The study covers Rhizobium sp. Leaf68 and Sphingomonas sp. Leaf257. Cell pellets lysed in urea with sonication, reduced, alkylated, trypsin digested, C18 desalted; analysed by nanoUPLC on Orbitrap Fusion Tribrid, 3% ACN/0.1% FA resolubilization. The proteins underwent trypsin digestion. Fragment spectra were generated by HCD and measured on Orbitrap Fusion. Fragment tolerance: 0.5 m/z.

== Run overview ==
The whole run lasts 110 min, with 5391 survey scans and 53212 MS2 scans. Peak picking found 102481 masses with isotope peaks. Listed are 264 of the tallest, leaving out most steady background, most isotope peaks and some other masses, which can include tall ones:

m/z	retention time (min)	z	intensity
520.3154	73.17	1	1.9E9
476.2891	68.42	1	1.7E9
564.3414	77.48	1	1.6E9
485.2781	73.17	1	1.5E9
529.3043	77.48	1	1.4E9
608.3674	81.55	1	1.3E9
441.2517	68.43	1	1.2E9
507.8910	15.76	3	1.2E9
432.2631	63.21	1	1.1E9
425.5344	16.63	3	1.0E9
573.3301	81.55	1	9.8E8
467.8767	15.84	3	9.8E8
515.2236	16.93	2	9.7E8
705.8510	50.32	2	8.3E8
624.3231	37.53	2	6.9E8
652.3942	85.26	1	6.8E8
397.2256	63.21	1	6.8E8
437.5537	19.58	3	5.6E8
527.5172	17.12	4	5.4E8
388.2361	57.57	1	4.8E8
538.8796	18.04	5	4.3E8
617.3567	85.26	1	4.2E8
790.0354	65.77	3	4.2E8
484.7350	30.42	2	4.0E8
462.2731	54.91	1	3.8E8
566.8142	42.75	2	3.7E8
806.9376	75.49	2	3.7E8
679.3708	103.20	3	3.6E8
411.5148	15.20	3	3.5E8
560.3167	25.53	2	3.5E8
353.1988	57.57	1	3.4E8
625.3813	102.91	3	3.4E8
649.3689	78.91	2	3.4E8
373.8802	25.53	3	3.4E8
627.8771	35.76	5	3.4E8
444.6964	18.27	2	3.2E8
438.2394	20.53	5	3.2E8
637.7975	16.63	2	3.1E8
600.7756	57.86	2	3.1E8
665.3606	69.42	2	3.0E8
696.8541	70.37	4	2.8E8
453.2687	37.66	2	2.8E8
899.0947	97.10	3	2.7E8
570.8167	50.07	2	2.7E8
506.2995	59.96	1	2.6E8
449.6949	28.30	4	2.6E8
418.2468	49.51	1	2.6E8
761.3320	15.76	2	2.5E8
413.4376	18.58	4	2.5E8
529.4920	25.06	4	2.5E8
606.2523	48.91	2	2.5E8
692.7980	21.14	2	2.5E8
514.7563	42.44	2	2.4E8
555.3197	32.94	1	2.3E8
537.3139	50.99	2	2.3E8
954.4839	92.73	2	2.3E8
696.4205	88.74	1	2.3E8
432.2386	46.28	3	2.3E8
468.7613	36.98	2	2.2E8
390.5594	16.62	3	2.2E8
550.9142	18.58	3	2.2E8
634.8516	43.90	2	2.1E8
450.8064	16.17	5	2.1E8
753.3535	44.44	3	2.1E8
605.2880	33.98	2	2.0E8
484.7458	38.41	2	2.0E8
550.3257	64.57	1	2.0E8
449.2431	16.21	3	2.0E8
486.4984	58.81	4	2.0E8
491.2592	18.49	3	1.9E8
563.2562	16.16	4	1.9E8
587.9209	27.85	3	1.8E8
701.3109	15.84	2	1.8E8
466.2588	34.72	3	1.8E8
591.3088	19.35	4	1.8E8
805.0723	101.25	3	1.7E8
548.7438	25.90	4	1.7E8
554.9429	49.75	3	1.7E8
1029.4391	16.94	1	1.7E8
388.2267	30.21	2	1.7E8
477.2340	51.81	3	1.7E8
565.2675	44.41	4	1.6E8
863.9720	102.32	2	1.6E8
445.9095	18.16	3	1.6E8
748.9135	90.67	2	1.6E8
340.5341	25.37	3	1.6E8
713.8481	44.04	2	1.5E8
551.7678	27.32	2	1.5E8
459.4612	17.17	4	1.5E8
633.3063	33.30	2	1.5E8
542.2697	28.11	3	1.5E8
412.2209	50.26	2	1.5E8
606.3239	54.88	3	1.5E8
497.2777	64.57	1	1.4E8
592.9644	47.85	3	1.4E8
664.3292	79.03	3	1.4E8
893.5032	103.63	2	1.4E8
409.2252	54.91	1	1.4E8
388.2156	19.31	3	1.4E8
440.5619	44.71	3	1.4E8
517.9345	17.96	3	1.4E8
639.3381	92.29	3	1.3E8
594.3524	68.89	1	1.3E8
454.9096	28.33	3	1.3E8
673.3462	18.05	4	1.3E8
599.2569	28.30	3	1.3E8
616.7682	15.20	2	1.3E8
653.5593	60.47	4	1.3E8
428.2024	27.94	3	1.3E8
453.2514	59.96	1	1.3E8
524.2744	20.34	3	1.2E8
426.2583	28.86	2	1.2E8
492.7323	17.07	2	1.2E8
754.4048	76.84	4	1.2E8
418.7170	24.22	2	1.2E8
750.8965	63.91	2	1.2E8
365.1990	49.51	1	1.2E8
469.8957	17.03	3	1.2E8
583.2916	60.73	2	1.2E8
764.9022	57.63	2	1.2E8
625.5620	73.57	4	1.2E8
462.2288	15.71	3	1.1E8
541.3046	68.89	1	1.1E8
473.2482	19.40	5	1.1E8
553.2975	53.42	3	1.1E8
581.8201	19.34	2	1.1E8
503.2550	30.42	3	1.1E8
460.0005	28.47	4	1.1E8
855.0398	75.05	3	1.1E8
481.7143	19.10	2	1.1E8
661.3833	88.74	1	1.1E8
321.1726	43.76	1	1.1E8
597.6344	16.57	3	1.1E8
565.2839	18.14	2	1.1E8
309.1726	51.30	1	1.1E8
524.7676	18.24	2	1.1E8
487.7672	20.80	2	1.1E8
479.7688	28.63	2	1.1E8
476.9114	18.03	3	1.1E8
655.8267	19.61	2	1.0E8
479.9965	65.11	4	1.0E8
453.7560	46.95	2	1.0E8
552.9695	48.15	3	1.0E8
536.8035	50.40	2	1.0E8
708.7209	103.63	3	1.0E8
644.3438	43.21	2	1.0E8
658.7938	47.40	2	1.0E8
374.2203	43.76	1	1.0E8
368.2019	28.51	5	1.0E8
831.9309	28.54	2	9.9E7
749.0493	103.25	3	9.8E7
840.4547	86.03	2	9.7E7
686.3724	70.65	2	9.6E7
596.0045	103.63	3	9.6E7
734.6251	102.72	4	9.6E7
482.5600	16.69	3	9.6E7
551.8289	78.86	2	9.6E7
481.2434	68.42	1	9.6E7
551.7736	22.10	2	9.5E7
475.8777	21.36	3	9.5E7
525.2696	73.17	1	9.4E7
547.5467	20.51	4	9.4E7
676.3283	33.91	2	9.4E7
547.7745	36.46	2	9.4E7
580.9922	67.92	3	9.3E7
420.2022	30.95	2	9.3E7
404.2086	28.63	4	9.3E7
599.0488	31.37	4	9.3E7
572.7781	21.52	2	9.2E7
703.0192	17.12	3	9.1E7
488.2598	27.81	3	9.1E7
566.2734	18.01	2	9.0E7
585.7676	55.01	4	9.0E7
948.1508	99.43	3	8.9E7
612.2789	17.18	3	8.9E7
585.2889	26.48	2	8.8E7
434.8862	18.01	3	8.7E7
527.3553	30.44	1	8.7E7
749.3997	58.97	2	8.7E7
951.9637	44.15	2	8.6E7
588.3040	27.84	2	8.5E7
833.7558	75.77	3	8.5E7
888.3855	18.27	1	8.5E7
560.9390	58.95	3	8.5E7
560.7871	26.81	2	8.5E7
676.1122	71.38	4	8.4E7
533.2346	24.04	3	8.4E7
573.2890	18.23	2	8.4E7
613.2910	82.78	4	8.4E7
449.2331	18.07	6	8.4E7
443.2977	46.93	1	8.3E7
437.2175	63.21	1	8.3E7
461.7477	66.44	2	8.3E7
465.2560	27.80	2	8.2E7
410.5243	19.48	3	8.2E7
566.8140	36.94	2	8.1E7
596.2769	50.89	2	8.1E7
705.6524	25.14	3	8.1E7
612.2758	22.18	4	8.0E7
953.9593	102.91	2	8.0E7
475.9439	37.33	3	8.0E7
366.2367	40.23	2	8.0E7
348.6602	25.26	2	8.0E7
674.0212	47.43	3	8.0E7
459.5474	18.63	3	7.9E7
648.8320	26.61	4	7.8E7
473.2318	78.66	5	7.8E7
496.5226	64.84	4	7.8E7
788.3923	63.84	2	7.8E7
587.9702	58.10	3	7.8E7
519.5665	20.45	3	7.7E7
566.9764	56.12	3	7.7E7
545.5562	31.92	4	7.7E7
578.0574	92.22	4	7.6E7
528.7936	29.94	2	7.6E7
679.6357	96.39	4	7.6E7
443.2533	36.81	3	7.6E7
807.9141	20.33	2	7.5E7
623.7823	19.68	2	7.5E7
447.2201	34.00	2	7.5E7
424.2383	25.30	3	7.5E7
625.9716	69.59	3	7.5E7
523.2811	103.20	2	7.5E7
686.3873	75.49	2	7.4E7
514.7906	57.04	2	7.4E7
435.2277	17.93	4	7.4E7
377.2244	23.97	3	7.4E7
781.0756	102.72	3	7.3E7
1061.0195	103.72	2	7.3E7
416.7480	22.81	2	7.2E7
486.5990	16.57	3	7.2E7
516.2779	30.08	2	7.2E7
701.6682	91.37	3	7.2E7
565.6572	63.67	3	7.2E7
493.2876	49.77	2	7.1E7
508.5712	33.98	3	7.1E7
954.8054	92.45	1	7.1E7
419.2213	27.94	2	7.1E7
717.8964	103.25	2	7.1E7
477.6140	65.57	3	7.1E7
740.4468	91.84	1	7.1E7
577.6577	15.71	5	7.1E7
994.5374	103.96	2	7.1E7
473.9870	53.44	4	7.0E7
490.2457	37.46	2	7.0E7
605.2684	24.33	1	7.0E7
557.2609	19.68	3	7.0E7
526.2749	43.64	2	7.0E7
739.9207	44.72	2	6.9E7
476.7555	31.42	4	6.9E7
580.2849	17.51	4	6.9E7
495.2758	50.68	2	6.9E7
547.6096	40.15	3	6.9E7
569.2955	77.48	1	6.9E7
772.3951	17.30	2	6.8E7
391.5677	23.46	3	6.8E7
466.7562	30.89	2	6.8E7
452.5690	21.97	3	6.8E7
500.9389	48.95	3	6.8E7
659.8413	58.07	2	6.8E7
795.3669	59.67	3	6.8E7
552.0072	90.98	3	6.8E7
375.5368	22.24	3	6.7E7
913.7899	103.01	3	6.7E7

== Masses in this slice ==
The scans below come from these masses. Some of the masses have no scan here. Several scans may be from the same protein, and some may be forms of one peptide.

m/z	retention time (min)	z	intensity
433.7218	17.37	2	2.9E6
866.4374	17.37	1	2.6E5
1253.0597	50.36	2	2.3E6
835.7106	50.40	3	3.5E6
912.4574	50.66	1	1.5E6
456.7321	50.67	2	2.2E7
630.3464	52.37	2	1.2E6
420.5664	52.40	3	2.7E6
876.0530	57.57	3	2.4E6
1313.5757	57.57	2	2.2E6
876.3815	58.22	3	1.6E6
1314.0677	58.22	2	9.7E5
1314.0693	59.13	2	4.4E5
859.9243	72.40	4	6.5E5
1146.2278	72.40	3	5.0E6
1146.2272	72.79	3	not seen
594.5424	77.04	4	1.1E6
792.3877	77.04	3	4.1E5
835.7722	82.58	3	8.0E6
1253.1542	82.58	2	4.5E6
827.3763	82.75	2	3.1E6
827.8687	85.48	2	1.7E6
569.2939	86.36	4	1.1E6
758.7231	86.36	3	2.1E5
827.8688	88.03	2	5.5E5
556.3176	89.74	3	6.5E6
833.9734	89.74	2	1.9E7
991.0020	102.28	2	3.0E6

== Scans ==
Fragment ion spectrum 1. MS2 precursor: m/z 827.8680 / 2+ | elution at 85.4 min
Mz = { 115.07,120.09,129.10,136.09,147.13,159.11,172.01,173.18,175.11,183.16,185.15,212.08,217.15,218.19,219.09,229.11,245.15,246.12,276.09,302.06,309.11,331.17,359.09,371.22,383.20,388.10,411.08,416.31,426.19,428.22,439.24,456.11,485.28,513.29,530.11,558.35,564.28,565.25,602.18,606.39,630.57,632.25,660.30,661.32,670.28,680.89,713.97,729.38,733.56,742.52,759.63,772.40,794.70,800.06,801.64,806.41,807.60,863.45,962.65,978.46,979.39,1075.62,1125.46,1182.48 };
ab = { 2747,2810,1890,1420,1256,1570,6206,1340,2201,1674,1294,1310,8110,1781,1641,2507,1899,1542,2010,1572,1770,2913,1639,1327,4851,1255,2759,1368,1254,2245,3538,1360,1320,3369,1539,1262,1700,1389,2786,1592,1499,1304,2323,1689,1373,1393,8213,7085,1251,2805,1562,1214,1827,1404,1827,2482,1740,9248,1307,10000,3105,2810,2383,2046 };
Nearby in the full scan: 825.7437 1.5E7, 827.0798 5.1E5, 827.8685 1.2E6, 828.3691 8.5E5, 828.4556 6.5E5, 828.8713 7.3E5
Possible peptides:
1. NGGPFGFN[+0.9840]GGFYYTR - 99%
From: TonB-dependent receptor (HKX05_19900, A0A7Y7QYJ5, Sphingomonas sanguinis)
Marked peaks: 120.09 (Imm-F); 136.09 (Imm-Y); 172.01 (b2+); 175.11 (y1+); 212.08 (b3-NH3+); 229.11 (b3+); 276.09 (y2+); 309.11 (b4-NH3+); 439.24 (y3+); 456.11 (b5-NH3+); 513.29 (b6-NH3+); 530.11 (b6+); 602.18 (y4+); 660.30 (b7-NH3+); 713.97 (y12++); 742.52 (y13++); 806.41 (y6+); 863.45 (y7+); 978.46 (y8+); 979.39 (y8+ isotope); 1125.46 (y9+); 1182.48 (y10+)

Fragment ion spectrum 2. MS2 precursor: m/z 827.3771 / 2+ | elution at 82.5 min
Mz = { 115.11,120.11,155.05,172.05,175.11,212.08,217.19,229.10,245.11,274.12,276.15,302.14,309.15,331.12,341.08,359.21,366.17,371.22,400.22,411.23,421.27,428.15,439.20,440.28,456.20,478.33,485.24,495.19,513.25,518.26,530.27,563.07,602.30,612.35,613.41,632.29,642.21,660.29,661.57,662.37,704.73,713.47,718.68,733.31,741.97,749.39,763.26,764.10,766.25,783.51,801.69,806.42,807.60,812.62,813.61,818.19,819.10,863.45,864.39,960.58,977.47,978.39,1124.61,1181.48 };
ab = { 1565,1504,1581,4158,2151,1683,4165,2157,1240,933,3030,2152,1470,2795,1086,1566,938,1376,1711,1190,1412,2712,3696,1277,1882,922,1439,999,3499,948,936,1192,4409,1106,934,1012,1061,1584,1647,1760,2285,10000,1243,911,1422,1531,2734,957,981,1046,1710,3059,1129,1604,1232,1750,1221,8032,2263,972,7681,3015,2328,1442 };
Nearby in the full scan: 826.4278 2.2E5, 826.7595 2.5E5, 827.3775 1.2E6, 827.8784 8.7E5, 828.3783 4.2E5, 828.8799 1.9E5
Compared with scan 1, the neutral mass is about 0.98 Da lighter. Recurring here: scan 1's b6+, y1+, y2+, y3+, y4+, y6+, y7+ and y12++.
Possible peptides:
1. NGGPFGFNGGFYYTR - 99%
From: TonB-dependent receptor (HKX05_19900, A0A7Y7QYJ5, Sphingomonas sanguinis)
Marked peaks: 120.11 (Imm-F); 155.05 (b2-NH3+); 172.05 (b2+); 175.11 (y1+); 212.08 (b3-NH3+); 229.10 (b3+); 276.15 (y2+); 309.15 (b4-NH3+); 421.27 (y3-H2O+); 439.20 (y3+); 440.28 (y3+ isotope); 456.20 (b5-NH3+); 513.25 (b6-NH3+); 530.27 (b6+); 563.07 (y9++); 602.30 (y4+); 660.29 (b7-NH3+); 713.47 (y12++); 741.97 (y13++); 749.39 (y5+); 806.42 (y6+); 807.60 (y6+ isotope); 863.45 (y7+); 864.39 (y7+ isotope); 977.47 (y8+); 978.39 (y8+ isotope); 1124.61 (y9+); 1181.48 (y10+)

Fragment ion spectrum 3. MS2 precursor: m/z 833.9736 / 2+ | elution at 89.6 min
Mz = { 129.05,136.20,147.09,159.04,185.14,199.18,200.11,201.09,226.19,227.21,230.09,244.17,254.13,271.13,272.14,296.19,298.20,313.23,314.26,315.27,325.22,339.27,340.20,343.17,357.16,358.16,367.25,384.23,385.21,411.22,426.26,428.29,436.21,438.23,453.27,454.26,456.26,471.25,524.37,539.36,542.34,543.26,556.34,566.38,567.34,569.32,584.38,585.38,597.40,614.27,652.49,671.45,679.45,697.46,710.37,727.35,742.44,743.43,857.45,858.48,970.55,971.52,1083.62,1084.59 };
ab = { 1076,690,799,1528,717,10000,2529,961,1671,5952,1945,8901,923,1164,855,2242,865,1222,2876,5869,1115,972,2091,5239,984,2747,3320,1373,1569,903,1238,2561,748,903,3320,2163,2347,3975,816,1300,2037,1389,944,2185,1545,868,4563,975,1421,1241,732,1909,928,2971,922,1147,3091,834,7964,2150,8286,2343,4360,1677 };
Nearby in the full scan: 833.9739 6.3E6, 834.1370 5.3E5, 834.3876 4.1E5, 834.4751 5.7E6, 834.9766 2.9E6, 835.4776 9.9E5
Possible peptides:
1. IISAAQLIDAENLAPK - 99%
From: TonB-dependent receptor (HKX05_19900, A0A7Y7QYJ5, Sphingomonas sanguinis)
Marked peaks: 129.05 (y1-H2O+); 147.09 (y1+); 199.18 (a2+); 226.19 (y2-H2O+); 227.21 (b2+); 244.17 (y2+); 296.19 (b3-H2O+); 298.20 (y3-NH3+); 314.26 (b3+); 315.27 (y3+); 367.25 (b4-H2O+); 385.21 (b4+); 428.29 (y4+); 438.23 (b5-H2O+); 456.26 (b5+); 524.37 (y5-H2O+); 542.34 (y5+); 556.34 (a6+); 566.38 (b6-H2O+); 584.38 (b6+); 585.38 (b6+ isotope); 671.45 (y6+); 679.45 (b7-H2O+); 697.46 (b7+); 742.44 (y7+); 743.43 (y7+ isotope); 857.45 (y8+); 858.48 (y8+ isotope); 970.55 (y9+); 971.52 (y9+ isotope); 1083.62 (y10+); 1084.59 (y10+ isotope)

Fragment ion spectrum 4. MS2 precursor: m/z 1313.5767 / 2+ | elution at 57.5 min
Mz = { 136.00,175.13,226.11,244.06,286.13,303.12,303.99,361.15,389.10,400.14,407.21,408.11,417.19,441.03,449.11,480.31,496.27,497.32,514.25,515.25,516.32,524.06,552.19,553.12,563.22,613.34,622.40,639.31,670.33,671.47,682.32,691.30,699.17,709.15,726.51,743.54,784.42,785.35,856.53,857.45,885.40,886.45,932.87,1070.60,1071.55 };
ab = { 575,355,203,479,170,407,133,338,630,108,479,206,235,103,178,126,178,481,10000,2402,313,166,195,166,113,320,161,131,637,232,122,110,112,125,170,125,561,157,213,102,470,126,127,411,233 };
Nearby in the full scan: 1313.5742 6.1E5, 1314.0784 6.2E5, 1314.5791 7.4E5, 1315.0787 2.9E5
Possible peptides:
1. ENYYSSFTSAQDYGQTNGVPNQR - 99%
From: TonB-dependent receptor (HKX05_19900, A0A7Y7QYJ5, Sphingomonas sanguinis)
Marked peaks: 136.00 (Imm-Y); 175.13 (y1+); 226.11 (b2-H2O+); 244.06 (b2+); 303.12 (y2+); 389.10 (b3-H2O+); 407.21 (b3+); 417.19 (y3+); 497.32 (y4-NH3+); 514.25 (y4+); 515.25 (y4+ isotope); 613.34 (y5+); 670.33 (y6+); 671.47 (y6+ isotope); 784.42 (y7+); 785.35 (y7+ isotope); 885.40 (y8+); 886.45 (y8+ isotope); 1070.60 (y10+); 1071.55 (y10+ isotope)

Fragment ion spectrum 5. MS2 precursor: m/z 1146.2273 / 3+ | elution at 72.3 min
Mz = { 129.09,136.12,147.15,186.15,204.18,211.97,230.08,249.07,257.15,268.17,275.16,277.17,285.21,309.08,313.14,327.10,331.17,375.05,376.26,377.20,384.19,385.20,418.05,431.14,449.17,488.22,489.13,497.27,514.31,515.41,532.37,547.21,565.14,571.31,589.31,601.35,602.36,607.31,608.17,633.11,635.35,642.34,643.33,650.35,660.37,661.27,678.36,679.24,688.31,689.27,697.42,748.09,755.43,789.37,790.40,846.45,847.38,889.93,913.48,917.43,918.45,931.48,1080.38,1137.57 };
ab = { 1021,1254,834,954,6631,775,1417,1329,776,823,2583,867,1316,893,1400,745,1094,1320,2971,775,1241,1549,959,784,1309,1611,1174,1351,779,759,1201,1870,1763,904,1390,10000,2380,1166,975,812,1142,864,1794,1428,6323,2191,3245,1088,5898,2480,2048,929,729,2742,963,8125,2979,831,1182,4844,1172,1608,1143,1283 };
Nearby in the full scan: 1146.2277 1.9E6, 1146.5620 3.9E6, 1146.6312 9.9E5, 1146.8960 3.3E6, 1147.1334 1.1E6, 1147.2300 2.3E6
Possible peptides:
1. LYTQTAPGVYAFSGTTAAQGVGASGYAGTSPQTAGK - 90%
From: TonB-dependent receptor (HKX05_19900, A0A7Y7QYJ5, Sphingomonas sanguinis)
Marked peaks: 129.09 (y1-H2O+); 136.12 (Imm-Y); 147.15 (y1+); 186.15 (y2-H2O+); 204.18 (y2+); 249.07 (a2+); 257.15 (y3-H2O+); 275.16 (y3+); 277.17 (b2+); 376.26 (y4+); 377.20 (y4+ isotope); 488.22 (b4-H2O+); 589.31 (b5-H2O+); 601.35 (y6+); 602.36 (y6+ isotope); 607.31 (b5+); 650.35 (a6+); 660.37 (b6-H2O+); 678.36 (b6+); 679.24 (b6+ isotope); 688.31 (y7+); 689.27 (y7+ isotope); 789.37 (y8+); 790.40 (y8+ isotope); 846.45 (y9+); 847.38 (y9+ isotope); 889.93 (y20++); 913.48 (b9-H2O+); 917.43 (y10+); 918.45 (y10+ isotope); 931.48 (b9+); 1137.57 (y12+)

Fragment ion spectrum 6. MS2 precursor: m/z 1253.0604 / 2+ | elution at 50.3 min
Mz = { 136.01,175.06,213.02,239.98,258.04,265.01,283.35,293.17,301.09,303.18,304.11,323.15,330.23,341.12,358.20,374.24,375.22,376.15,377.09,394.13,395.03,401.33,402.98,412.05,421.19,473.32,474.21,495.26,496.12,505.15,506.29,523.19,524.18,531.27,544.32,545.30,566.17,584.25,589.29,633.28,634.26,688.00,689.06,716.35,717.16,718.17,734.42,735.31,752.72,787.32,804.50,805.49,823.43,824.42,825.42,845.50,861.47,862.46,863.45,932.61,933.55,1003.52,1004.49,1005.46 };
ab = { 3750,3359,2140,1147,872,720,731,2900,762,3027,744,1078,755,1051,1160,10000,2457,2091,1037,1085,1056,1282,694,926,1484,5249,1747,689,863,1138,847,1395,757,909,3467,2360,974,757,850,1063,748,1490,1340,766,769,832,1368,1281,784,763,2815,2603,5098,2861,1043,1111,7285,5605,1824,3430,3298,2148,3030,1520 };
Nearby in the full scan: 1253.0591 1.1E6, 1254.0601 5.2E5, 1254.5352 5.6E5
Possible peptides:
1. ETYEQTAGDEQSYAAGPYAVAQR - 99%
From: TonB-dependent receptor (HKX05_19900, A0A7Y7QYJ5, Sphingomonas sanguinis)
Marked peaks: 136.01 (Imm-Y); 175.06 (y1+); 213.02 (b2-H2O+); 303.18 (y2+); 374.24 (y3+); 375.22 (y3+ isotope); 394.13 (b3+); 473.32 (y4+); 474.21 (y4+ isotope); 495.26 (a4+); 505.15 (b4-H2O+); 523.19 (b4+); 544.32 (y5+); 633.28 (b5-H2O+); 804.50 (y7+); 823.43 (b7+); 824.42 (b7+ isotope); 861.47 (y8+); 932.61 (y9+); 1003.52 (y10+)

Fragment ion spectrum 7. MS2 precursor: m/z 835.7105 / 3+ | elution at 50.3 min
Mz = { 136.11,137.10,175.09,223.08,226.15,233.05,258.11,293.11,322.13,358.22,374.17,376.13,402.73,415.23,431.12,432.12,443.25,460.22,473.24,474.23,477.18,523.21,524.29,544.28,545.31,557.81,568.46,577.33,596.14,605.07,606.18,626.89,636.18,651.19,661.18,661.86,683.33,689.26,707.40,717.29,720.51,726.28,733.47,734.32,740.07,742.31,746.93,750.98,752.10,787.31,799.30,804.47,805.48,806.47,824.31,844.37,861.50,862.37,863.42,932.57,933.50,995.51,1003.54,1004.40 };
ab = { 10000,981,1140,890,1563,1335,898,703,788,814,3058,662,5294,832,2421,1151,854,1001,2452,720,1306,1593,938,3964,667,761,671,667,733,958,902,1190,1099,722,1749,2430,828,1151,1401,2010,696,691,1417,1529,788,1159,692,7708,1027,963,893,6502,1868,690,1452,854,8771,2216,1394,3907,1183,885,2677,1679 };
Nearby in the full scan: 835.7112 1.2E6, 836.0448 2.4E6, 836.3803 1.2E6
The same neutral mass as scan 6, in a different charge state and at about the same time. The peaks in common include that scan's y1+, y3+, y4+, y5+, y7+, y8+, y9+ and y10+.
Possible peptides:
1. ETYEQTAGDEQSYAAGPYAVAQR - 99%
From: TonB-dependent receptor (HKX05_19900, A0A7Y7QYJ5, Sphingomonas sanguinis)
Marked peaks: 136.11 (Imm-Y); 175.09 (y1+); 374.17 (y3+); 376.13 (b3-H2O+); 402.73 (y7++); 473.24 (y4+); 474.23 (y4+ isotope); 523.21 (b4+); 544.28 (y5+); 545.31 (y5+ isotope); 626.89 (b11++); 651.19 (b5+); 707.40 (y6+); 734.32 (b6-H2O+); 746.93 (y14-H2O++); 787.31 (b14++); 804.47 (y7+); 805.48 (y7+ isotope); 861.50 (y8+); 932.57 (y9+); 933.50 (y9+ isotope); 995.51 (b9+); 1003.54 (y10+); 1004.40 (y10+ isotope)

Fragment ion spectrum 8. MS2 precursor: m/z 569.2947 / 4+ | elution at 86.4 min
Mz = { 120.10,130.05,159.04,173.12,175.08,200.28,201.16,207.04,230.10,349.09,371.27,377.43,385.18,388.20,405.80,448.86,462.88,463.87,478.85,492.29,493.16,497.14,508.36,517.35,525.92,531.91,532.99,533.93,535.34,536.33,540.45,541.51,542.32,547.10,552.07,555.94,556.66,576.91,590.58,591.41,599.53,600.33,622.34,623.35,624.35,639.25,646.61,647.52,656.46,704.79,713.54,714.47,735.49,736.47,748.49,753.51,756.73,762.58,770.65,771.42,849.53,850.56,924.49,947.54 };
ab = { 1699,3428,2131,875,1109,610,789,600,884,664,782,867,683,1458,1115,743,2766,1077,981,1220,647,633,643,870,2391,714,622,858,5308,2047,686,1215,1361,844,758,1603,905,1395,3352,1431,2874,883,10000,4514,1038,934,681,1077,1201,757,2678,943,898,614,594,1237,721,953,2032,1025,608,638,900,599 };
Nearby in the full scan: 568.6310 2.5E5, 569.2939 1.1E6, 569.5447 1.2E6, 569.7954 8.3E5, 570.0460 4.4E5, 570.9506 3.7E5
Possible peptides:
1. HRVVFNGNWSLDNLSFNVR - 99%
From: TonB-dependent receptor (HKX05_19900, A0A7Y7QYJ5, Sphingomonas sanguinis)
Marked peaks: 120.10 (Imm-F); 159.04 (Imm-W); 175.08 (y1+); 377.43 (b6++); 388.20 (y3+); 405.80 (b7++); 462.88 (b8++); 492.29 (b4+); 535.34 (y4+); 536.33 (y4+ isotope); 555.94 (b9++); 590.58 (b10-H2O++); 599.53 (b10++); 622.34 (y5+); 623.35 (y5+ isotope); 639.25 (b5+); 713.54 (b12++); 735.49 (y6+); 753.51 (b6+); 770.65 (b13++); 849.53 (y7+); 924.49 (b8+); 947.54 (y8-NH3+)

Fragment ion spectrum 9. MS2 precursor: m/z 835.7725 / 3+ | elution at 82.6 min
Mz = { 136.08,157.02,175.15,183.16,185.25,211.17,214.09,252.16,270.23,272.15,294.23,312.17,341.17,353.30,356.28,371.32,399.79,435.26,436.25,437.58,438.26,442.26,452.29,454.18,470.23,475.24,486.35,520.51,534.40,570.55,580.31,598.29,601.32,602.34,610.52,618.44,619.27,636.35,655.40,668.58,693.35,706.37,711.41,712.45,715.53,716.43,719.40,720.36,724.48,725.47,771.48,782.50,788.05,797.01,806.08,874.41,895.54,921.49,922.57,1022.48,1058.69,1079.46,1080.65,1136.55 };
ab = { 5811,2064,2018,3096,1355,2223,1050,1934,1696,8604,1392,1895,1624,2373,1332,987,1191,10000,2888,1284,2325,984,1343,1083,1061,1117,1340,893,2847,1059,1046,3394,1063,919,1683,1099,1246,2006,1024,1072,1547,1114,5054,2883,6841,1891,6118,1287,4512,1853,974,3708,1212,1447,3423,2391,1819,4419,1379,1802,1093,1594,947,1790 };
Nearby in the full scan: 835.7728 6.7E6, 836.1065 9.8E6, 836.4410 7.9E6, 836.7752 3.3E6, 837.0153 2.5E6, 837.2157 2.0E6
Possible peptides:
1. LAPTATVQIYPLTGGTSDGQVYPR - 99%
From: TonB-dependent receptor (HKX05_19900, A0A7Y7QYJ5, Sphingomonas sanguinis)
Marked peaks: 136.08 (Imm-Y); 175.15 (y1+); 185.25 (b2+); 272.15 (y2+); 435.26 (y3+); 534.40 (y4+); 619.27 (y12++); 636.35 (b7-H2O+); 715.53 (y14-H2O++); 719.40 (y6+); 720.36 (y6+ isotope); 724.48 (y14++); 782.50 (b8+); 806.08 (y15++); 895.54 (b9+); 921.49 (y8+); 1022.48 (y9+); 1058.69 (b10+); 1079.46 (y10+); 1080.65 (y10+ isotope); 1136.55 (y11+)

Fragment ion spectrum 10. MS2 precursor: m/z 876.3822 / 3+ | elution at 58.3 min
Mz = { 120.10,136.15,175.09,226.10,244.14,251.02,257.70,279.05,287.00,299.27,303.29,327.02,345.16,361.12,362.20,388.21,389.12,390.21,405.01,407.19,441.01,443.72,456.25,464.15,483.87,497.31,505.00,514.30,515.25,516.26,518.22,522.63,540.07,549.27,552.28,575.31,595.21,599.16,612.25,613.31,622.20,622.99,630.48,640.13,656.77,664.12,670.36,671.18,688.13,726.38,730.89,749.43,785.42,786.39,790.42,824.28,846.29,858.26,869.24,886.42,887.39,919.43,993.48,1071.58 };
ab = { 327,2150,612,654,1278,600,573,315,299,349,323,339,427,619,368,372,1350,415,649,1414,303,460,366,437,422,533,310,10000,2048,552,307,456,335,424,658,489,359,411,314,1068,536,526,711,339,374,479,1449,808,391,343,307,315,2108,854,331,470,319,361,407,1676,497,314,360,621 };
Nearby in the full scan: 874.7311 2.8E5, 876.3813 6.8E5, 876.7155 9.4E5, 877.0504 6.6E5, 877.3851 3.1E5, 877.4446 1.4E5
Relative to scan 4, the neutral mass is about 0.99 Da heavier. Shared peaks include scan 4's b2+, b3+, y1+, y2+, y4+, y5+ and y6+.
Possible peptides:
1. ENYYSSFTSAQDYGQTN[+0.9840]GVPNQR - 98%
From: TonB-dependent receptor (HKX05_19900, A0A7Y7QYJ5, Sphingomonas sanguinis)
Marked peaks: 120.10 (Imm-F); 136.15 (Imm-Y); 175.09 (y1+); 226.10 (b2-H2O+); 244.14 (b2+); 257.70 (y4++); 303.29 (y2+); 389.12 (b3-H2O+); 407.19 (b3+); 497.31 (y4-NH3+); 514.30 (y4+); 515.25 (y4+ isotope); 552.28 (b4-H2O+); 613.31 (y5+); 670.36 (y6+); 671.18 (y6+ isotope); 726.38 (b6-H2O+); 785.42 (y7+); 786.39 (y7+ isotope); 886.42 (y8+); 887.39 (y8+ isotope); 1071.58 (y10+)

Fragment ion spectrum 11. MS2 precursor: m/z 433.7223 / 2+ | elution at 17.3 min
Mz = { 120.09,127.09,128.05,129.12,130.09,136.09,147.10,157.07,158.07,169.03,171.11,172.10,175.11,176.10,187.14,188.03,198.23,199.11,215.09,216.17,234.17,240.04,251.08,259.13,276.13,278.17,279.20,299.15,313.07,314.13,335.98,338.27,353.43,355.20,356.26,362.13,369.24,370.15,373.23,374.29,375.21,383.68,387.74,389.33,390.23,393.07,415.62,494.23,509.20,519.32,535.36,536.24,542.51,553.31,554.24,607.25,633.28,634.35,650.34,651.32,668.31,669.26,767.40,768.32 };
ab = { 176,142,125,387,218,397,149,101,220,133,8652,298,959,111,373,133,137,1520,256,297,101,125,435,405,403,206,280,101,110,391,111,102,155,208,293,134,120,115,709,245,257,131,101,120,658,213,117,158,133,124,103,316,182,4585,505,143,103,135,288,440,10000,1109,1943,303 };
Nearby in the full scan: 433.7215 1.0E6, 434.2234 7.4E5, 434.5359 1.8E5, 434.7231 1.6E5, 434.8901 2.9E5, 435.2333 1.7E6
Possible peptides:
1. VVDYNTR - 99%
From: TonB-dependent receptor (HKX05_19900, A0A7Y7QYJ5, Sphingomonas sanguinis)
Marked peaks: 136.09 (Imm-Y); 158.07 (y1-NH3+); 171.11 (a2+); 175.11 (y1+); 199.11 (b2+); 259.13 (y2-NH3+); 276.13 (y2+); 314.13 (b3+); 373.23 (y3-NH3+); 374.29 (y3-NH3+ isotope); 390.23 (y3+); 536.24 (y4-NH3+); 553.31 (y4+); 554.24 (y4+ isotope); 650.34 (y5-H2O+); 651.32 (y5-NH3+); 668.31 (y5+); 669.26 (y5+ isotope); 767.40 (y6+); 768.32 (y6+ isotope)

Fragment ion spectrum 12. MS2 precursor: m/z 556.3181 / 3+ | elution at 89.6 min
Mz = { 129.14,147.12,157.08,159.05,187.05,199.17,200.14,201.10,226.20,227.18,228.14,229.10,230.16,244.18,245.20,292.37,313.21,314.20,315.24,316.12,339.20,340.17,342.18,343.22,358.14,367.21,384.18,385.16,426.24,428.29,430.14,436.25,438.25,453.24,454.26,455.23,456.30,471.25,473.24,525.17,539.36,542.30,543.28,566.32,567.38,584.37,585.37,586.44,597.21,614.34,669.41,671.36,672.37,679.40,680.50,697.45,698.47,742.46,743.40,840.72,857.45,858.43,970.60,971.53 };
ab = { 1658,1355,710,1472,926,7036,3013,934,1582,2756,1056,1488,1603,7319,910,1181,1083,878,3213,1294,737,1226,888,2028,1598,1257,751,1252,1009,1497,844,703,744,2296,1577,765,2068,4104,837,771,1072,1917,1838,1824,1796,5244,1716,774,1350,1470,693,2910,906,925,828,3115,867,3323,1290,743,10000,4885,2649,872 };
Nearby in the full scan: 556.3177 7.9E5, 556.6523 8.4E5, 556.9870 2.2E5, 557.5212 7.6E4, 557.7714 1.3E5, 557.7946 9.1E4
The same neutral mass as scan 3, at another charge and at about the same time. Shared peaks include that scan's y2+, y3+, y4+, y5+, y6+, y7+, y8+ and y9+.
Possible peptides:
1. IISAAQLIDAENLAPK - 99%
From: TonB-dependent receptor (HKX05_19900, A0A7Y7QYJ5, Sphingomonas sanguinis)
Marked peaks: 129.14 (y1-H2O+); 147.12 (y1+); 199.17 (a2+); 226.20 (y2-H2O+); 227.18 (b2+); 244.18 (y2+); 315.24 (y3+); 367.21 (b4-H2O+); 428.29 (y4+); 438.25 (b5-H2O+); 456.30 (b5+); 542.30 (y5+); 566.32 (b6-H2O+); 584.37 (b6+); 585.37 (b6+ isotope); 669.41 (a7+); 671.36 (y6+); 672.37 (y6+ isotope); 679.40 (b7-H2O+); 697.45 (b7+); 698.47 (b7+ isotope); 742.46 (y7+); 743.40 (y7+ isotope); 857.45 (y8+); 858.43 (y8+ isotope); 970.60 (y9+); 971.53 (y9+ isotope)

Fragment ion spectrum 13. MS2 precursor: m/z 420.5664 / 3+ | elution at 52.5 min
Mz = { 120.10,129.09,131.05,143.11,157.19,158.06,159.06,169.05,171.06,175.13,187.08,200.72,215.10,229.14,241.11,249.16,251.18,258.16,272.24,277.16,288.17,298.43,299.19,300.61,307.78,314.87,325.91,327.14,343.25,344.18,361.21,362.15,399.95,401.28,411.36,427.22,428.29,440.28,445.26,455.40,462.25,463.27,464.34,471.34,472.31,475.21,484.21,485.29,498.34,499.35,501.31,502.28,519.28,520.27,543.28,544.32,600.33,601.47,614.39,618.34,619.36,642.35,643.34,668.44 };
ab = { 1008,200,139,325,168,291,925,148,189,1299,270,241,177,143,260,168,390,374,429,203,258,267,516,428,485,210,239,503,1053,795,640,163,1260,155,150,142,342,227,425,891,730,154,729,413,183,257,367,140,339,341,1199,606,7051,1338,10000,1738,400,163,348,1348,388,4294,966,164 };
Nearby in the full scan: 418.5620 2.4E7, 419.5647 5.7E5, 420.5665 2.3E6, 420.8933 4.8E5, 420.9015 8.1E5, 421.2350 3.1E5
Possible peptides:
1. TRGIDVVGTWR - 99%
From: TonB-dependent receptor (HKX05_19900, A0A7Y7QYJ5, Sphingomonas sanguinis)
Marked peaks: 159.06 (Imm-W); 175.13 (y1+); 241.11 (b2-NH3+); 258.16 (b2+); 272.24 (b5++); 343.25 (y2-H2O+); 361.21 (y2+); 362.15 (y2+ isotope); 399.95 (b8++); 428.29 (b4+); 445.26 (y3-NH3+); 462.25 (y3+); 463.27 (y3+ isotope); 501.31 (y4-H2O+); 519.28 (y4+); 520.27 (y4+ isotope); 543.28 (b5+ or b10++); 618.34 (y5+); 619.36 (y5+ isotope); 642.35 (b6+); 643.34 (b6+ isotope)

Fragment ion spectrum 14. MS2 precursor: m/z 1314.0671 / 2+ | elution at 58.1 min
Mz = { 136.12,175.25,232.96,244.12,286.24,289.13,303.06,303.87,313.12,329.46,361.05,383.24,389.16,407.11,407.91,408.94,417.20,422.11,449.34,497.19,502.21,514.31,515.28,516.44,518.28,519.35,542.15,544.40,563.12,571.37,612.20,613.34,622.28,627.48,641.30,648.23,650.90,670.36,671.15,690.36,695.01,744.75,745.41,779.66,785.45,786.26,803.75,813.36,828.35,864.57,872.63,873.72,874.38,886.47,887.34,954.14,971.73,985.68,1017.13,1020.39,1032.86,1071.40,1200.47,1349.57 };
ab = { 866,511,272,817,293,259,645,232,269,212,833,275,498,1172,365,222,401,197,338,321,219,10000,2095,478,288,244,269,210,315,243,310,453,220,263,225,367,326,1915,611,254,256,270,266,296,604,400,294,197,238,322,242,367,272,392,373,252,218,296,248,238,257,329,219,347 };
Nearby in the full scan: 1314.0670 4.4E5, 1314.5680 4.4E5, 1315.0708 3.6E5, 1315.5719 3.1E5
Same neutral mass as scan 10, at another charge and at about the same time. The peaks in common include that scan's y1+, y2+, y4+, y5+, y6+, y7+, y8+ and y10+.
Possible peptides:
1. ENYYSSFTSAQDYGQTN[+0.9840]GVPNQR - 98%
From: TonB-dependent receptor (HKX05_19900, A0A7Y7QYJ5, Sphingomonas sanguinis)
Marked peaks: 136.12 (Imm-Y); 175.25 (y1+); 244.12 (b2+); 286.24 (y2-NH3+); 303.06 (y2+); 389.16 (b3-H2O+); 407.11 (b3+); 407.91 (b3+ isotope); 417.20 (y3+); 497.19 (y4-NH3+); 514.31 (y4+); 515.28 (y4+ isotope); 542.15 (a4+); 613.34 (y5+); 670.36 (y6+); 785.45 (y7+); 874.38 (b7-NH3+); 886.47 (y8+); 1071.40 (y10+); 1349.57 (y12+)

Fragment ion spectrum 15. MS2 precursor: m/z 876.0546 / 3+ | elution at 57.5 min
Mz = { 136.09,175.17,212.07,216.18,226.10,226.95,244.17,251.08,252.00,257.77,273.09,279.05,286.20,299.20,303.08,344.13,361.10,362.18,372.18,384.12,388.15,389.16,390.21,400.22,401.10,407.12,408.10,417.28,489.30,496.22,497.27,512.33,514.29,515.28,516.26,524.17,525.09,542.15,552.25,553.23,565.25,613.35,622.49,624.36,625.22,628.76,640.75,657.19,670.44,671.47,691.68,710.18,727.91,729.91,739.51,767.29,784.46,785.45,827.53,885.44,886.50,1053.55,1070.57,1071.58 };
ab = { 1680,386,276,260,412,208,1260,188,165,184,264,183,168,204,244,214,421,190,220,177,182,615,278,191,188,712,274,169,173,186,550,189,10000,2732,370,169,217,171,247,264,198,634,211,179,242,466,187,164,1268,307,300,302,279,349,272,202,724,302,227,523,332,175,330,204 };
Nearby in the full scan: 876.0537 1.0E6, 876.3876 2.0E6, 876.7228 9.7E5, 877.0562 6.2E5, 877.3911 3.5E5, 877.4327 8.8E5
Same neutral mass as scan 4, at another charge and at about the same time. Recurring here: that scan's b3+, y1+, y4+, y5+, y6+, y7+, y8+ and y10+.
Possible peptides:
1. ENYYSSFTSAQDYGQTNGVPNQR - 99%
From: TonB-dependent receptor (HKX05_19900, A0A7Y7QYJ5, Sphingomonas sanguinis)
Marked peaks: 136.09 (Imm-Y); 175.17 (y1+); 216.18 (a2+); 226.10 (b2-H2O+); 244.17 (b2+); 389.16 (b3-H2O+); 407.12 (b3+); 408.10 (b3+ isotope); 497.27 (y4-NH3+); 514.29 (y4+); 515.28 (y4+ isotope); 552.25 (b4-H2O+); 553.23 (b4-NH3+); 613.35 (y5+); 670.44 (y6+); 671.47 (y6+ isotope); 729.91 (y13-H2O++); 784.46 (y7+); 785.45 (y7+ isotope); 885.44 (y8+); 886.50 (y8+ isotope); 1070.57 (y10+); 1071.58 (y10+ isotope)

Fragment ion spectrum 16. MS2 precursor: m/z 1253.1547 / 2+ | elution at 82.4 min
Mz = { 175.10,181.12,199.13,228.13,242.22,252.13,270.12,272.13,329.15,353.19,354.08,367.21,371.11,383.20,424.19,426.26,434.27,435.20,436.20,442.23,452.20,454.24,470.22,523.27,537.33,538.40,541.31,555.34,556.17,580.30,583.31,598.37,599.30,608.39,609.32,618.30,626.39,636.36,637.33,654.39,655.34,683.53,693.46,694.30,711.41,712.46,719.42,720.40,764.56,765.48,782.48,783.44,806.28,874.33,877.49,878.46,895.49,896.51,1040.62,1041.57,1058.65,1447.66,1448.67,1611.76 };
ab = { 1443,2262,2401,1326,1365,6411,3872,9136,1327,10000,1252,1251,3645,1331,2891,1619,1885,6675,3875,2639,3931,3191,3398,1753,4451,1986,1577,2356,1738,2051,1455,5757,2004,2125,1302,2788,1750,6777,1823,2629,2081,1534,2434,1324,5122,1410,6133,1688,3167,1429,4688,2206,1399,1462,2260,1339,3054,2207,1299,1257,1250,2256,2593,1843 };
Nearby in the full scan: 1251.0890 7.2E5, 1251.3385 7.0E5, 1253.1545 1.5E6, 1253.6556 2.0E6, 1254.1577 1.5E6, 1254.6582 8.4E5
Same neutral mass as scan 9, in a different charge state and at about the same time. The peaks in common include scan 9's b8+, b9+, b10+, y1+, y2+, y3+ and y6+.
Possible peptides:
1. LAPTATVQIYPLTGGTSDGQVYPR - 90%
From: TonB-dependent receptor (HKX05_19900, A0A7Y7QYJ5, Sphingomonas sanguinis)
Marked peaks: 175.10 (y1+); 272.13 (y2+); 383.20 (b4+); 426.26 (a5+); 435.20 (y3+); 454.24 (b5+); 537.33 (b6-H2O+); 538.40 (b6-H2O+ isotope); 555.34 (b6+); 626.39 (a7+); 636.36 (b7-H2O+); 637.33 (b7-H2O+ isotope); 654.39 (b7+); 719.42 (y6+); 720.40 (y6+ isotope); 782.48 (b8+); 783.44 (b8+ isotope); 877.49 (b9-H2O+); 895.49 (b9+); 896.51 (b9+ isotope); 1040.62 (b10-H2O+); 1058.65 (b10+); 1447.66 (y14+)

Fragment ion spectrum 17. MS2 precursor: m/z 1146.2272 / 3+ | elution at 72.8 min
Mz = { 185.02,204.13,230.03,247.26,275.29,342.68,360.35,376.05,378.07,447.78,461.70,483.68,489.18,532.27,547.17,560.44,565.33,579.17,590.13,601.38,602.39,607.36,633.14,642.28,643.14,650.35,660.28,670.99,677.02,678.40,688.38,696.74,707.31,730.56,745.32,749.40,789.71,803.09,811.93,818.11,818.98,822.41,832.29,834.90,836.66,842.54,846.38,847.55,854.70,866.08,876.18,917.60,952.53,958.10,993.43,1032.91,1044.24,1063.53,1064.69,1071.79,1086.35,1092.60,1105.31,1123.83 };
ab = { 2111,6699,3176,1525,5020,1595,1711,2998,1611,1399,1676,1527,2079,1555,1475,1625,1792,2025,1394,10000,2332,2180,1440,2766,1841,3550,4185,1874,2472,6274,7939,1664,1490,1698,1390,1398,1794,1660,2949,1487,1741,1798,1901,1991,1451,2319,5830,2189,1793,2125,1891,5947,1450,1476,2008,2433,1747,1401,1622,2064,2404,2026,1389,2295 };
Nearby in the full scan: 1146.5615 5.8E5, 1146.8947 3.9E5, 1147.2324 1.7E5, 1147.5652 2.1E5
The same precursor as scan 5 and at about the same time. Shared peaks include scan 5's b5+, b6+, y2+, y3+, y6+, y7+, y9+ and y10+.
Possible peptides:
1. LYTQTAPGVYAFSGTTAAQGVGASGYAGTSPQTAGK - 90%
From: TonB-dependent receptor (HKX05_19900, A0A7Y7QYJ5, Sphingomonas sanguinis)
Marked peaks: 204.13 (y2+); 275.29 (y3+); 378.07 (b3+); 489.18 (b4-NH3+); 601.38 (y6+); 602.39 (y6+ isotope); 607.36 (b5+); 660.28 (b6-H2O+); 677.02 (y15++); 678.40 (b6+); 688.38 (y7+); 818.98 (y18++); 832.29 (b8+); 846.38 (y9+); 847.55 (y9+ isotope); 854.70 (y19++); 917.60 (y10+); 1071.79 (b22++)

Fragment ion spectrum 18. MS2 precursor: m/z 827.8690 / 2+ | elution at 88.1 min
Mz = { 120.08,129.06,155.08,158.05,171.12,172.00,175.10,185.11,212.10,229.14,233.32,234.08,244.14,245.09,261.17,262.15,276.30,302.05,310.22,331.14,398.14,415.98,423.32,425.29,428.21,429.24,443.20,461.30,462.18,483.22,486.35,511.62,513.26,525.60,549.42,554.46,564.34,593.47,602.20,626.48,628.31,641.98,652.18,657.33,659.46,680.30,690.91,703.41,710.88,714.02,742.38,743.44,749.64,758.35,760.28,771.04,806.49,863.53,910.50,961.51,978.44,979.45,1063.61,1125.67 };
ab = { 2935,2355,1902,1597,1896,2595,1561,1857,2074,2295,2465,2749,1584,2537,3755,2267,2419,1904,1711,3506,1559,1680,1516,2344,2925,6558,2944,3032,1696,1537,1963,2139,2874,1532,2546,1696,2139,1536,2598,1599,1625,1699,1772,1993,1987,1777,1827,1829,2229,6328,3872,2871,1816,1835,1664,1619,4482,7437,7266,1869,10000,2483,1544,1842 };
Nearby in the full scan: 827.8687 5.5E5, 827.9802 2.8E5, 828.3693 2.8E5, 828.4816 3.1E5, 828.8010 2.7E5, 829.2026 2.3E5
Same precursor as scan 1, but 3 min later. Shared peaks include that scan's y2+, y4+, y6+, y7+, y8+, y9+, y12++ and y13++.
Possible peptides:
1. NGGPFGFN[+0.9840]GGFYYTR - 99%
From: TonB-dependent receptor (HKX05_19900, A0A7Y7QYJ5, Sphingomonas sanguinis)
Marked peaks: 120.08 (Imm-F); 155.08 (b2-NH3+); 158.05 (y1-NH3+); 172.00 (b2+); 175.10 (y1+); 212.10 (b3-NH3+); 229.14 (b3+); 276.30 (y2+); 513.26 (b6-NH3+); 602.20 (y4+); 659.46 (b7-H2O+); 714.02 (y12++); 742.38 (y13++); 749.64 (y5+); 771.04 (y14++); 806.49 (y6+); 863.53 (y7+); 978.44 (y8+); 979.45 (y8+ isotope); 1125.67 (y9+)

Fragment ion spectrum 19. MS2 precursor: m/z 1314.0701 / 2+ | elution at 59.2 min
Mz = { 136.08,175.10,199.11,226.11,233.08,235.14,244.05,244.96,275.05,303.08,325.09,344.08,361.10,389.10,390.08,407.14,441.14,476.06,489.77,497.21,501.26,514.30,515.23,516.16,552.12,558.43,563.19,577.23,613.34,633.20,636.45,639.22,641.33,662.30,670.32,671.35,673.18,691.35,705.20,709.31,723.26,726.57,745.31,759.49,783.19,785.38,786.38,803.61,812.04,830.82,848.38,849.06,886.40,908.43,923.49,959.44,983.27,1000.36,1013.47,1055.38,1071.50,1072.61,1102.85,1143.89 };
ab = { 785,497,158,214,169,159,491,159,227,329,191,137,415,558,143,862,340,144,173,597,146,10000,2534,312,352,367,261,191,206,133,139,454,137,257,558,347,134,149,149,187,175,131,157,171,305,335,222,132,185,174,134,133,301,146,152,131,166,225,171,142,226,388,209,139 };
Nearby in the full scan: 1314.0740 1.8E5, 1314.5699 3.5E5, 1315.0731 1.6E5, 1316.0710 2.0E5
The same neutral mass as scan 10, at another charge. The peaks in common include that scan's y1+, y2+, y4+, y5+, y6+, y7+, y8+ and y10+.
Possible peptides:
1. ENYYSSFTSAQDYGQTN[+0.9840]GVPNQR - 85%
From: TonB-dependent receptor (HKX05_19900, A0A7Y7QYJ5, Sphingomonas sanguinis)
Marked peaks: 136.08 (Imm-Y); 175.10 (y1+); 226.11 (b2-H2O+); 244.05 (b2+); 303.08 (y2+); 389.10 (b3-H2O+); 407.14 (b3+); 497.21 (y4-NH3+); 514.30 (y4+); 515.23 (y4+ isotope); 552.12 (b4-H2O+); 613.34 (y5+); 639.22 (b5-H2O+); 670.32 (y6+); 785.38 (y7+); 886.40 (y8+); 1071.50 (y10+)

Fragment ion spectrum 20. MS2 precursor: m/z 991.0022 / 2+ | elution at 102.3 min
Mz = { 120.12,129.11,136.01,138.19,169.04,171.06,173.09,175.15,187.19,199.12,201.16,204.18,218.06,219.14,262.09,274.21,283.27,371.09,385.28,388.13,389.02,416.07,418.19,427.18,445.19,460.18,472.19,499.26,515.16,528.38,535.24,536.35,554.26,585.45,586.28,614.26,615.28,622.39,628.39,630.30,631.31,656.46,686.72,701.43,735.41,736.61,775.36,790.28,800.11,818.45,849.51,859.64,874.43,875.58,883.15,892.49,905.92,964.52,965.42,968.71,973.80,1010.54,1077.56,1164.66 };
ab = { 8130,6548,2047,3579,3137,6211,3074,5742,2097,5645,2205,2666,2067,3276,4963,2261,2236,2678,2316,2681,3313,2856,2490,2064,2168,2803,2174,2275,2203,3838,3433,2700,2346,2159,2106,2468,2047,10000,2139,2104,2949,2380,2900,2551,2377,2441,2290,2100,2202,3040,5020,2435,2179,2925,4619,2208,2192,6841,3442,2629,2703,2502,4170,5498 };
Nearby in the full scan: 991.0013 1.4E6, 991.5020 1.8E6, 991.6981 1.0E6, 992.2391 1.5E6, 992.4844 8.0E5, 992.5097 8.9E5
Relative to scan 8, the neutral mass is about 293.16 Da lighter. Shared peaks include that scan's y1+, y3+, y4+, y5+, y6+ and y7+. Moved by the same mass: scan 8's b4+ to 199.12 (b2+ here), b6+ to 460.18 (b4+ here), b8+ to 631.31 (b6+ here).
Possible peptides:
1. VVFNGNWSLDNLSFNVR - 99%
From: TonB-dependent receptor (HKX05_19900, A0A7Y7QYJ5, Sphingomonas sanguinis)
Marked peaks: 120.12 (Imm-F); 171.06 (a2+); 175.15 (y1+); 199.12 (b2+); 274.21 (y2+); 388.13 (y3+); 460.18 (b4+); 499.26 (b5-H2O+); 535.24 (y4+); 614.26 (b6-NH3+); 622.39 (y5+); 631.31 (b6+); 735.41 (y6+); 818.45 (y14++); 849.51 (y7+); 964.52 (y8+); 965.42 (y8+ isotope); 1077.56 (y9+); 1164.66 (y10+)

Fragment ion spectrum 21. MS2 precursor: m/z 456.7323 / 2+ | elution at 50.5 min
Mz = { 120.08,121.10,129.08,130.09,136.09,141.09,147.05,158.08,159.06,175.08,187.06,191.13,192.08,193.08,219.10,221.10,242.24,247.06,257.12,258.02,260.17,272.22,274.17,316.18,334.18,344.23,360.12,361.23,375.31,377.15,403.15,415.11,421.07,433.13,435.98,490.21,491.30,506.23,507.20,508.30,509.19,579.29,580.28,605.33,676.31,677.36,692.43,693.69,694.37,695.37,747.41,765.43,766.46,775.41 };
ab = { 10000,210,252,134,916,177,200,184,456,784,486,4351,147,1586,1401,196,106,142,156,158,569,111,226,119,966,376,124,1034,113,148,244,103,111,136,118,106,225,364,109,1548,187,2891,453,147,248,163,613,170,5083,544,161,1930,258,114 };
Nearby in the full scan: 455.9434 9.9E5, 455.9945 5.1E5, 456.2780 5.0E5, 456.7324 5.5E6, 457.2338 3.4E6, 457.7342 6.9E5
Possible peptides:
1. FADAFSVR - 99%
From: TonB-dependent receptor (HKX05_19900, A0A7Y7QYJ5, Sphingomonas sanguinis)
Marked peaks: 175.08 (y1+); 191.13 (a2+); 219.10 (b2+); 274.17 (y2+); 334.18 (b3+); 344.23 (y3-NH3+); 361.23 (y3+); 491.30 (y4-NH3+); 508.30 (y4+); 509.19 (y4+ isotope); 579.29 (y5+); 580.28 (y5+ isotope); 676.31 (y6-H2O+); 694.37 (y6+); 695.37 (y6+ isotope); 765.43 (y7+); 766.46 (y7+ isotope)

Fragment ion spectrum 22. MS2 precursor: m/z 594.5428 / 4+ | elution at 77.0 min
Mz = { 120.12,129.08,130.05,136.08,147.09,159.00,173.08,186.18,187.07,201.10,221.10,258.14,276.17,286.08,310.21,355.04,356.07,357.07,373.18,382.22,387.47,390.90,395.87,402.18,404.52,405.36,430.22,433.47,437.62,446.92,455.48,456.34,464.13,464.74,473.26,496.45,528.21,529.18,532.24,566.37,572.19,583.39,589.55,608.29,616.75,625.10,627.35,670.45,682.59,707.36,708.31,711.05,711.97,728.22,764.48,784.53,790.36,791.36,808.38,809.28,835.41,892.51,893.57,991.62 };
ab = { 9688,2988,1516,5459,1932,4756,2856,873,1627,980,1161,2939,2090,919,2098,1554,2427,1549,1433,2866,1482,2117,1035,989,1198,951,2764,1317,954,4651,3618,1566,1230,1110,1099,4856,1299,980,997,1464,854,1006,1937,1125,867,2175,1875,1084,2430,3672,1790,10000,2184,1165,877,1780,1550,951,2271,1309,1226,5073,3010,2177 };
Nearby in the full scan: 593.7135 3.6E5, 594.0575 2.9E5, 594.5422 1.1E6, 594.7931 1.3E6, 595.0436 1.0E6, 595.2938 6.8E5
Possible peptides:
1. YEHYNTFGDAWVGKVNALYK - 99%
From: TonB-dependent receptor (HKX05_19900, A0A7Y7QYJ5, Sphingomonas sanguinis)
Marked peaks: 120.12 (Imm-F); 136.08 (Imm-Y); 147.09 (y1+); 159.00 (Imm-W); 310.21 (y2+); 402.18 (a3+); 430.22 (b3+); 446.92 (y8++); 455.48 (y12+++); 496.45 (y9++); 589.55 (y10++); 608.29 (y5+); 625.10 (y11++); 682.59 (y12++); 707.36 (b5+ or y6+); 711.05 (y13++); 784.53 (y14++); 790.36 (b6-H2O+); 808.38 (b6+); 809.28 (b6+ isotope); 892.51 (y8+); 893.57 (y8+ isotope); 991.62 (y9+)

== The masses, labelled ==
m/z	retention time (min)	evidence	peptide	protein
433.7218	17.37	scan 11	VVDYNTR	TonB-dependent receptor (A0A7Y7QYJ5)
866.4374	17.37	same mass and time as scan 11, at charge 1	VVDYNTR	TonB-dependent receptor (A0A7Y7QYJ5)
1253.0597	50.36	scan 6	ETYEQTAGDEQSYAAGPYAVAQR	TonB-dependent receptor (A0A7Y7QYJ5)
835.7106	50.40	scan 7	ETYEQTAGDEQSYAAGPYAVAQR	TonB-dependent receptor (A0A7Y7QYJ5)
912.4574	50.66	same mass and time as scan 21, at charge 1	FADAFSVR	TonB-dependent receptor (A0A7Y7QYJ5)
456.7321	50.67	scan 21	FADAFSVR	TonB-dependent receptor (A0A7Y7QYJ5)
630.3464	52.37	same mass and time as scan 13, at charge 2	TRGIDVVGTWR	TonB-dependent receptor (A0A7Y7QYJ5)
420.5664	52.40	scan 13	TRGIDVVGTWR	TonB-dependent receptor (A0A7Y7QYJ5)
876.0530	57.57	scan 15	ENYYSSFTSAQDYGQTNGVPNQR	TonB-dependent receptor (A0A7Y7QYJ5)
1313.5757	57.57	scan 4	ENYYSSFTSAQDYGQTNGVPNQR	TonB-dependent receptor (A0A7Y7QYJ5)
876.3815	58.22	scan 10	ENYYSSFTSAQDYGQTN[+0.9840]GVPNQR	TonB-dependent receptor (A0A7Y7QYJ5)
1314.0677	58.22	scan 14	ENYYSSFTSAQDYGQTN[+0.9840]GVPNQR	TonB-dependent receptor (A0A7Y7QYJ5)
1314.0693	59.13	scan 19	ENYYSSFTSAQDYGQTN[+0.9840]GVPNQR	TonB-dependent receptor (A0A7Y7QYJ5)
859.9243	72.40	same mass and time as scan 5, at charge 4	LYTQTAPGVYAFSGTTAAQGVGASGYAGTSPQTAGK	TonB-dependent receptor (A0A7Y7QYJ5)
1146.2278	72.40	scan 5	LYTQTAPGVYAFSGTTAAQGVGASGYAGTSPQTAGK	TonB-dependent receptor (A0A7Y7QYJ5)
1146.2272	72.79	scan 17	LYTQTAPGVYAFSGTTAAQGVGASGYAGTSPQTAGK	TonB-dependent receptor (A0A7Y7QYJ5)
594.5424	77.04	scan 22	YEHYNTFGDAWVGKVNALYK	TonB-dependent receptor (A0A7Y7QYJ5)
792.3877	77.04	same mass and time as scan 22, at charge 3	YEHYNTFGDAWVGKVNALYK	TonB-dependent receptor (A0A7Y7QYJ5)
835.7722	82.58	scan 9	LAPTATVQIYPLTGGTSDGQVYPR	TonB-dependent receptor (A0A7Y7QYJ5)
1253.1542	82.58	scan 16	LAPTATVQIYPLTGGTSDGQVYPR	TonB-dependent receptor (A0A7Y7QYJ5)
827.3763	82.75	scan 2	NGGPFGFNGGFYYTR	TonB-dependent receptor (A0A7Y7QYJ5)
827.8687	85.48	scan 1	NGGPFGFN[+0.9840]GGFYYTR	TonB-dependent receptor (A0A7Y7QYJ5)
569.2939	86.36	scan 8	HRVVFNGNWSLDNLSFNVR	TonB-dependent receptor (A0A7Y7QYJ5)
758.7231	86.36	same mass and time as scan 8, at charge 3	HRVVFNGNWSLDNLSFNVR	TonB-dependent receptor (A0A7Y7QYJ5)
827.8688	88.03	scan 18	NGGPFGFN[+0.9840]GGFYYTR	TonB-dependent receptor (A0A7Y7QYJ5)
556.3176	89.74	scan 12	IISAAQLIDAENLAPK	TonB-dependent receptor (A0A7Y7QYJ5)
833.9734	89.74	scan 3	IISAAQLIDAENLAPK	TonB-dependent receptor (A0A7Y7QYJ5)
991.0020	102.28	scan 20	VVFNGNWSLDNLSFNVR	TonB-dependent receptor (A0A7Y7QYJ5)

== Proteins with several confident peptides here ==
- Scans 1, 2, 3, 4, 5, 6, 7, 8, 9, 10, 11, 12, 13, 14, 15, 16, 17, 18, 19, 20, 21 and 22: 12 peptides of TonB-dependent receptor (HKX05_19900, A0A7Y7QYJ5, Sphingomonas sanguinis). These scans cover residues 486-544, 572-599, 723-733, 754-818 and 854-892 of its 897 residues.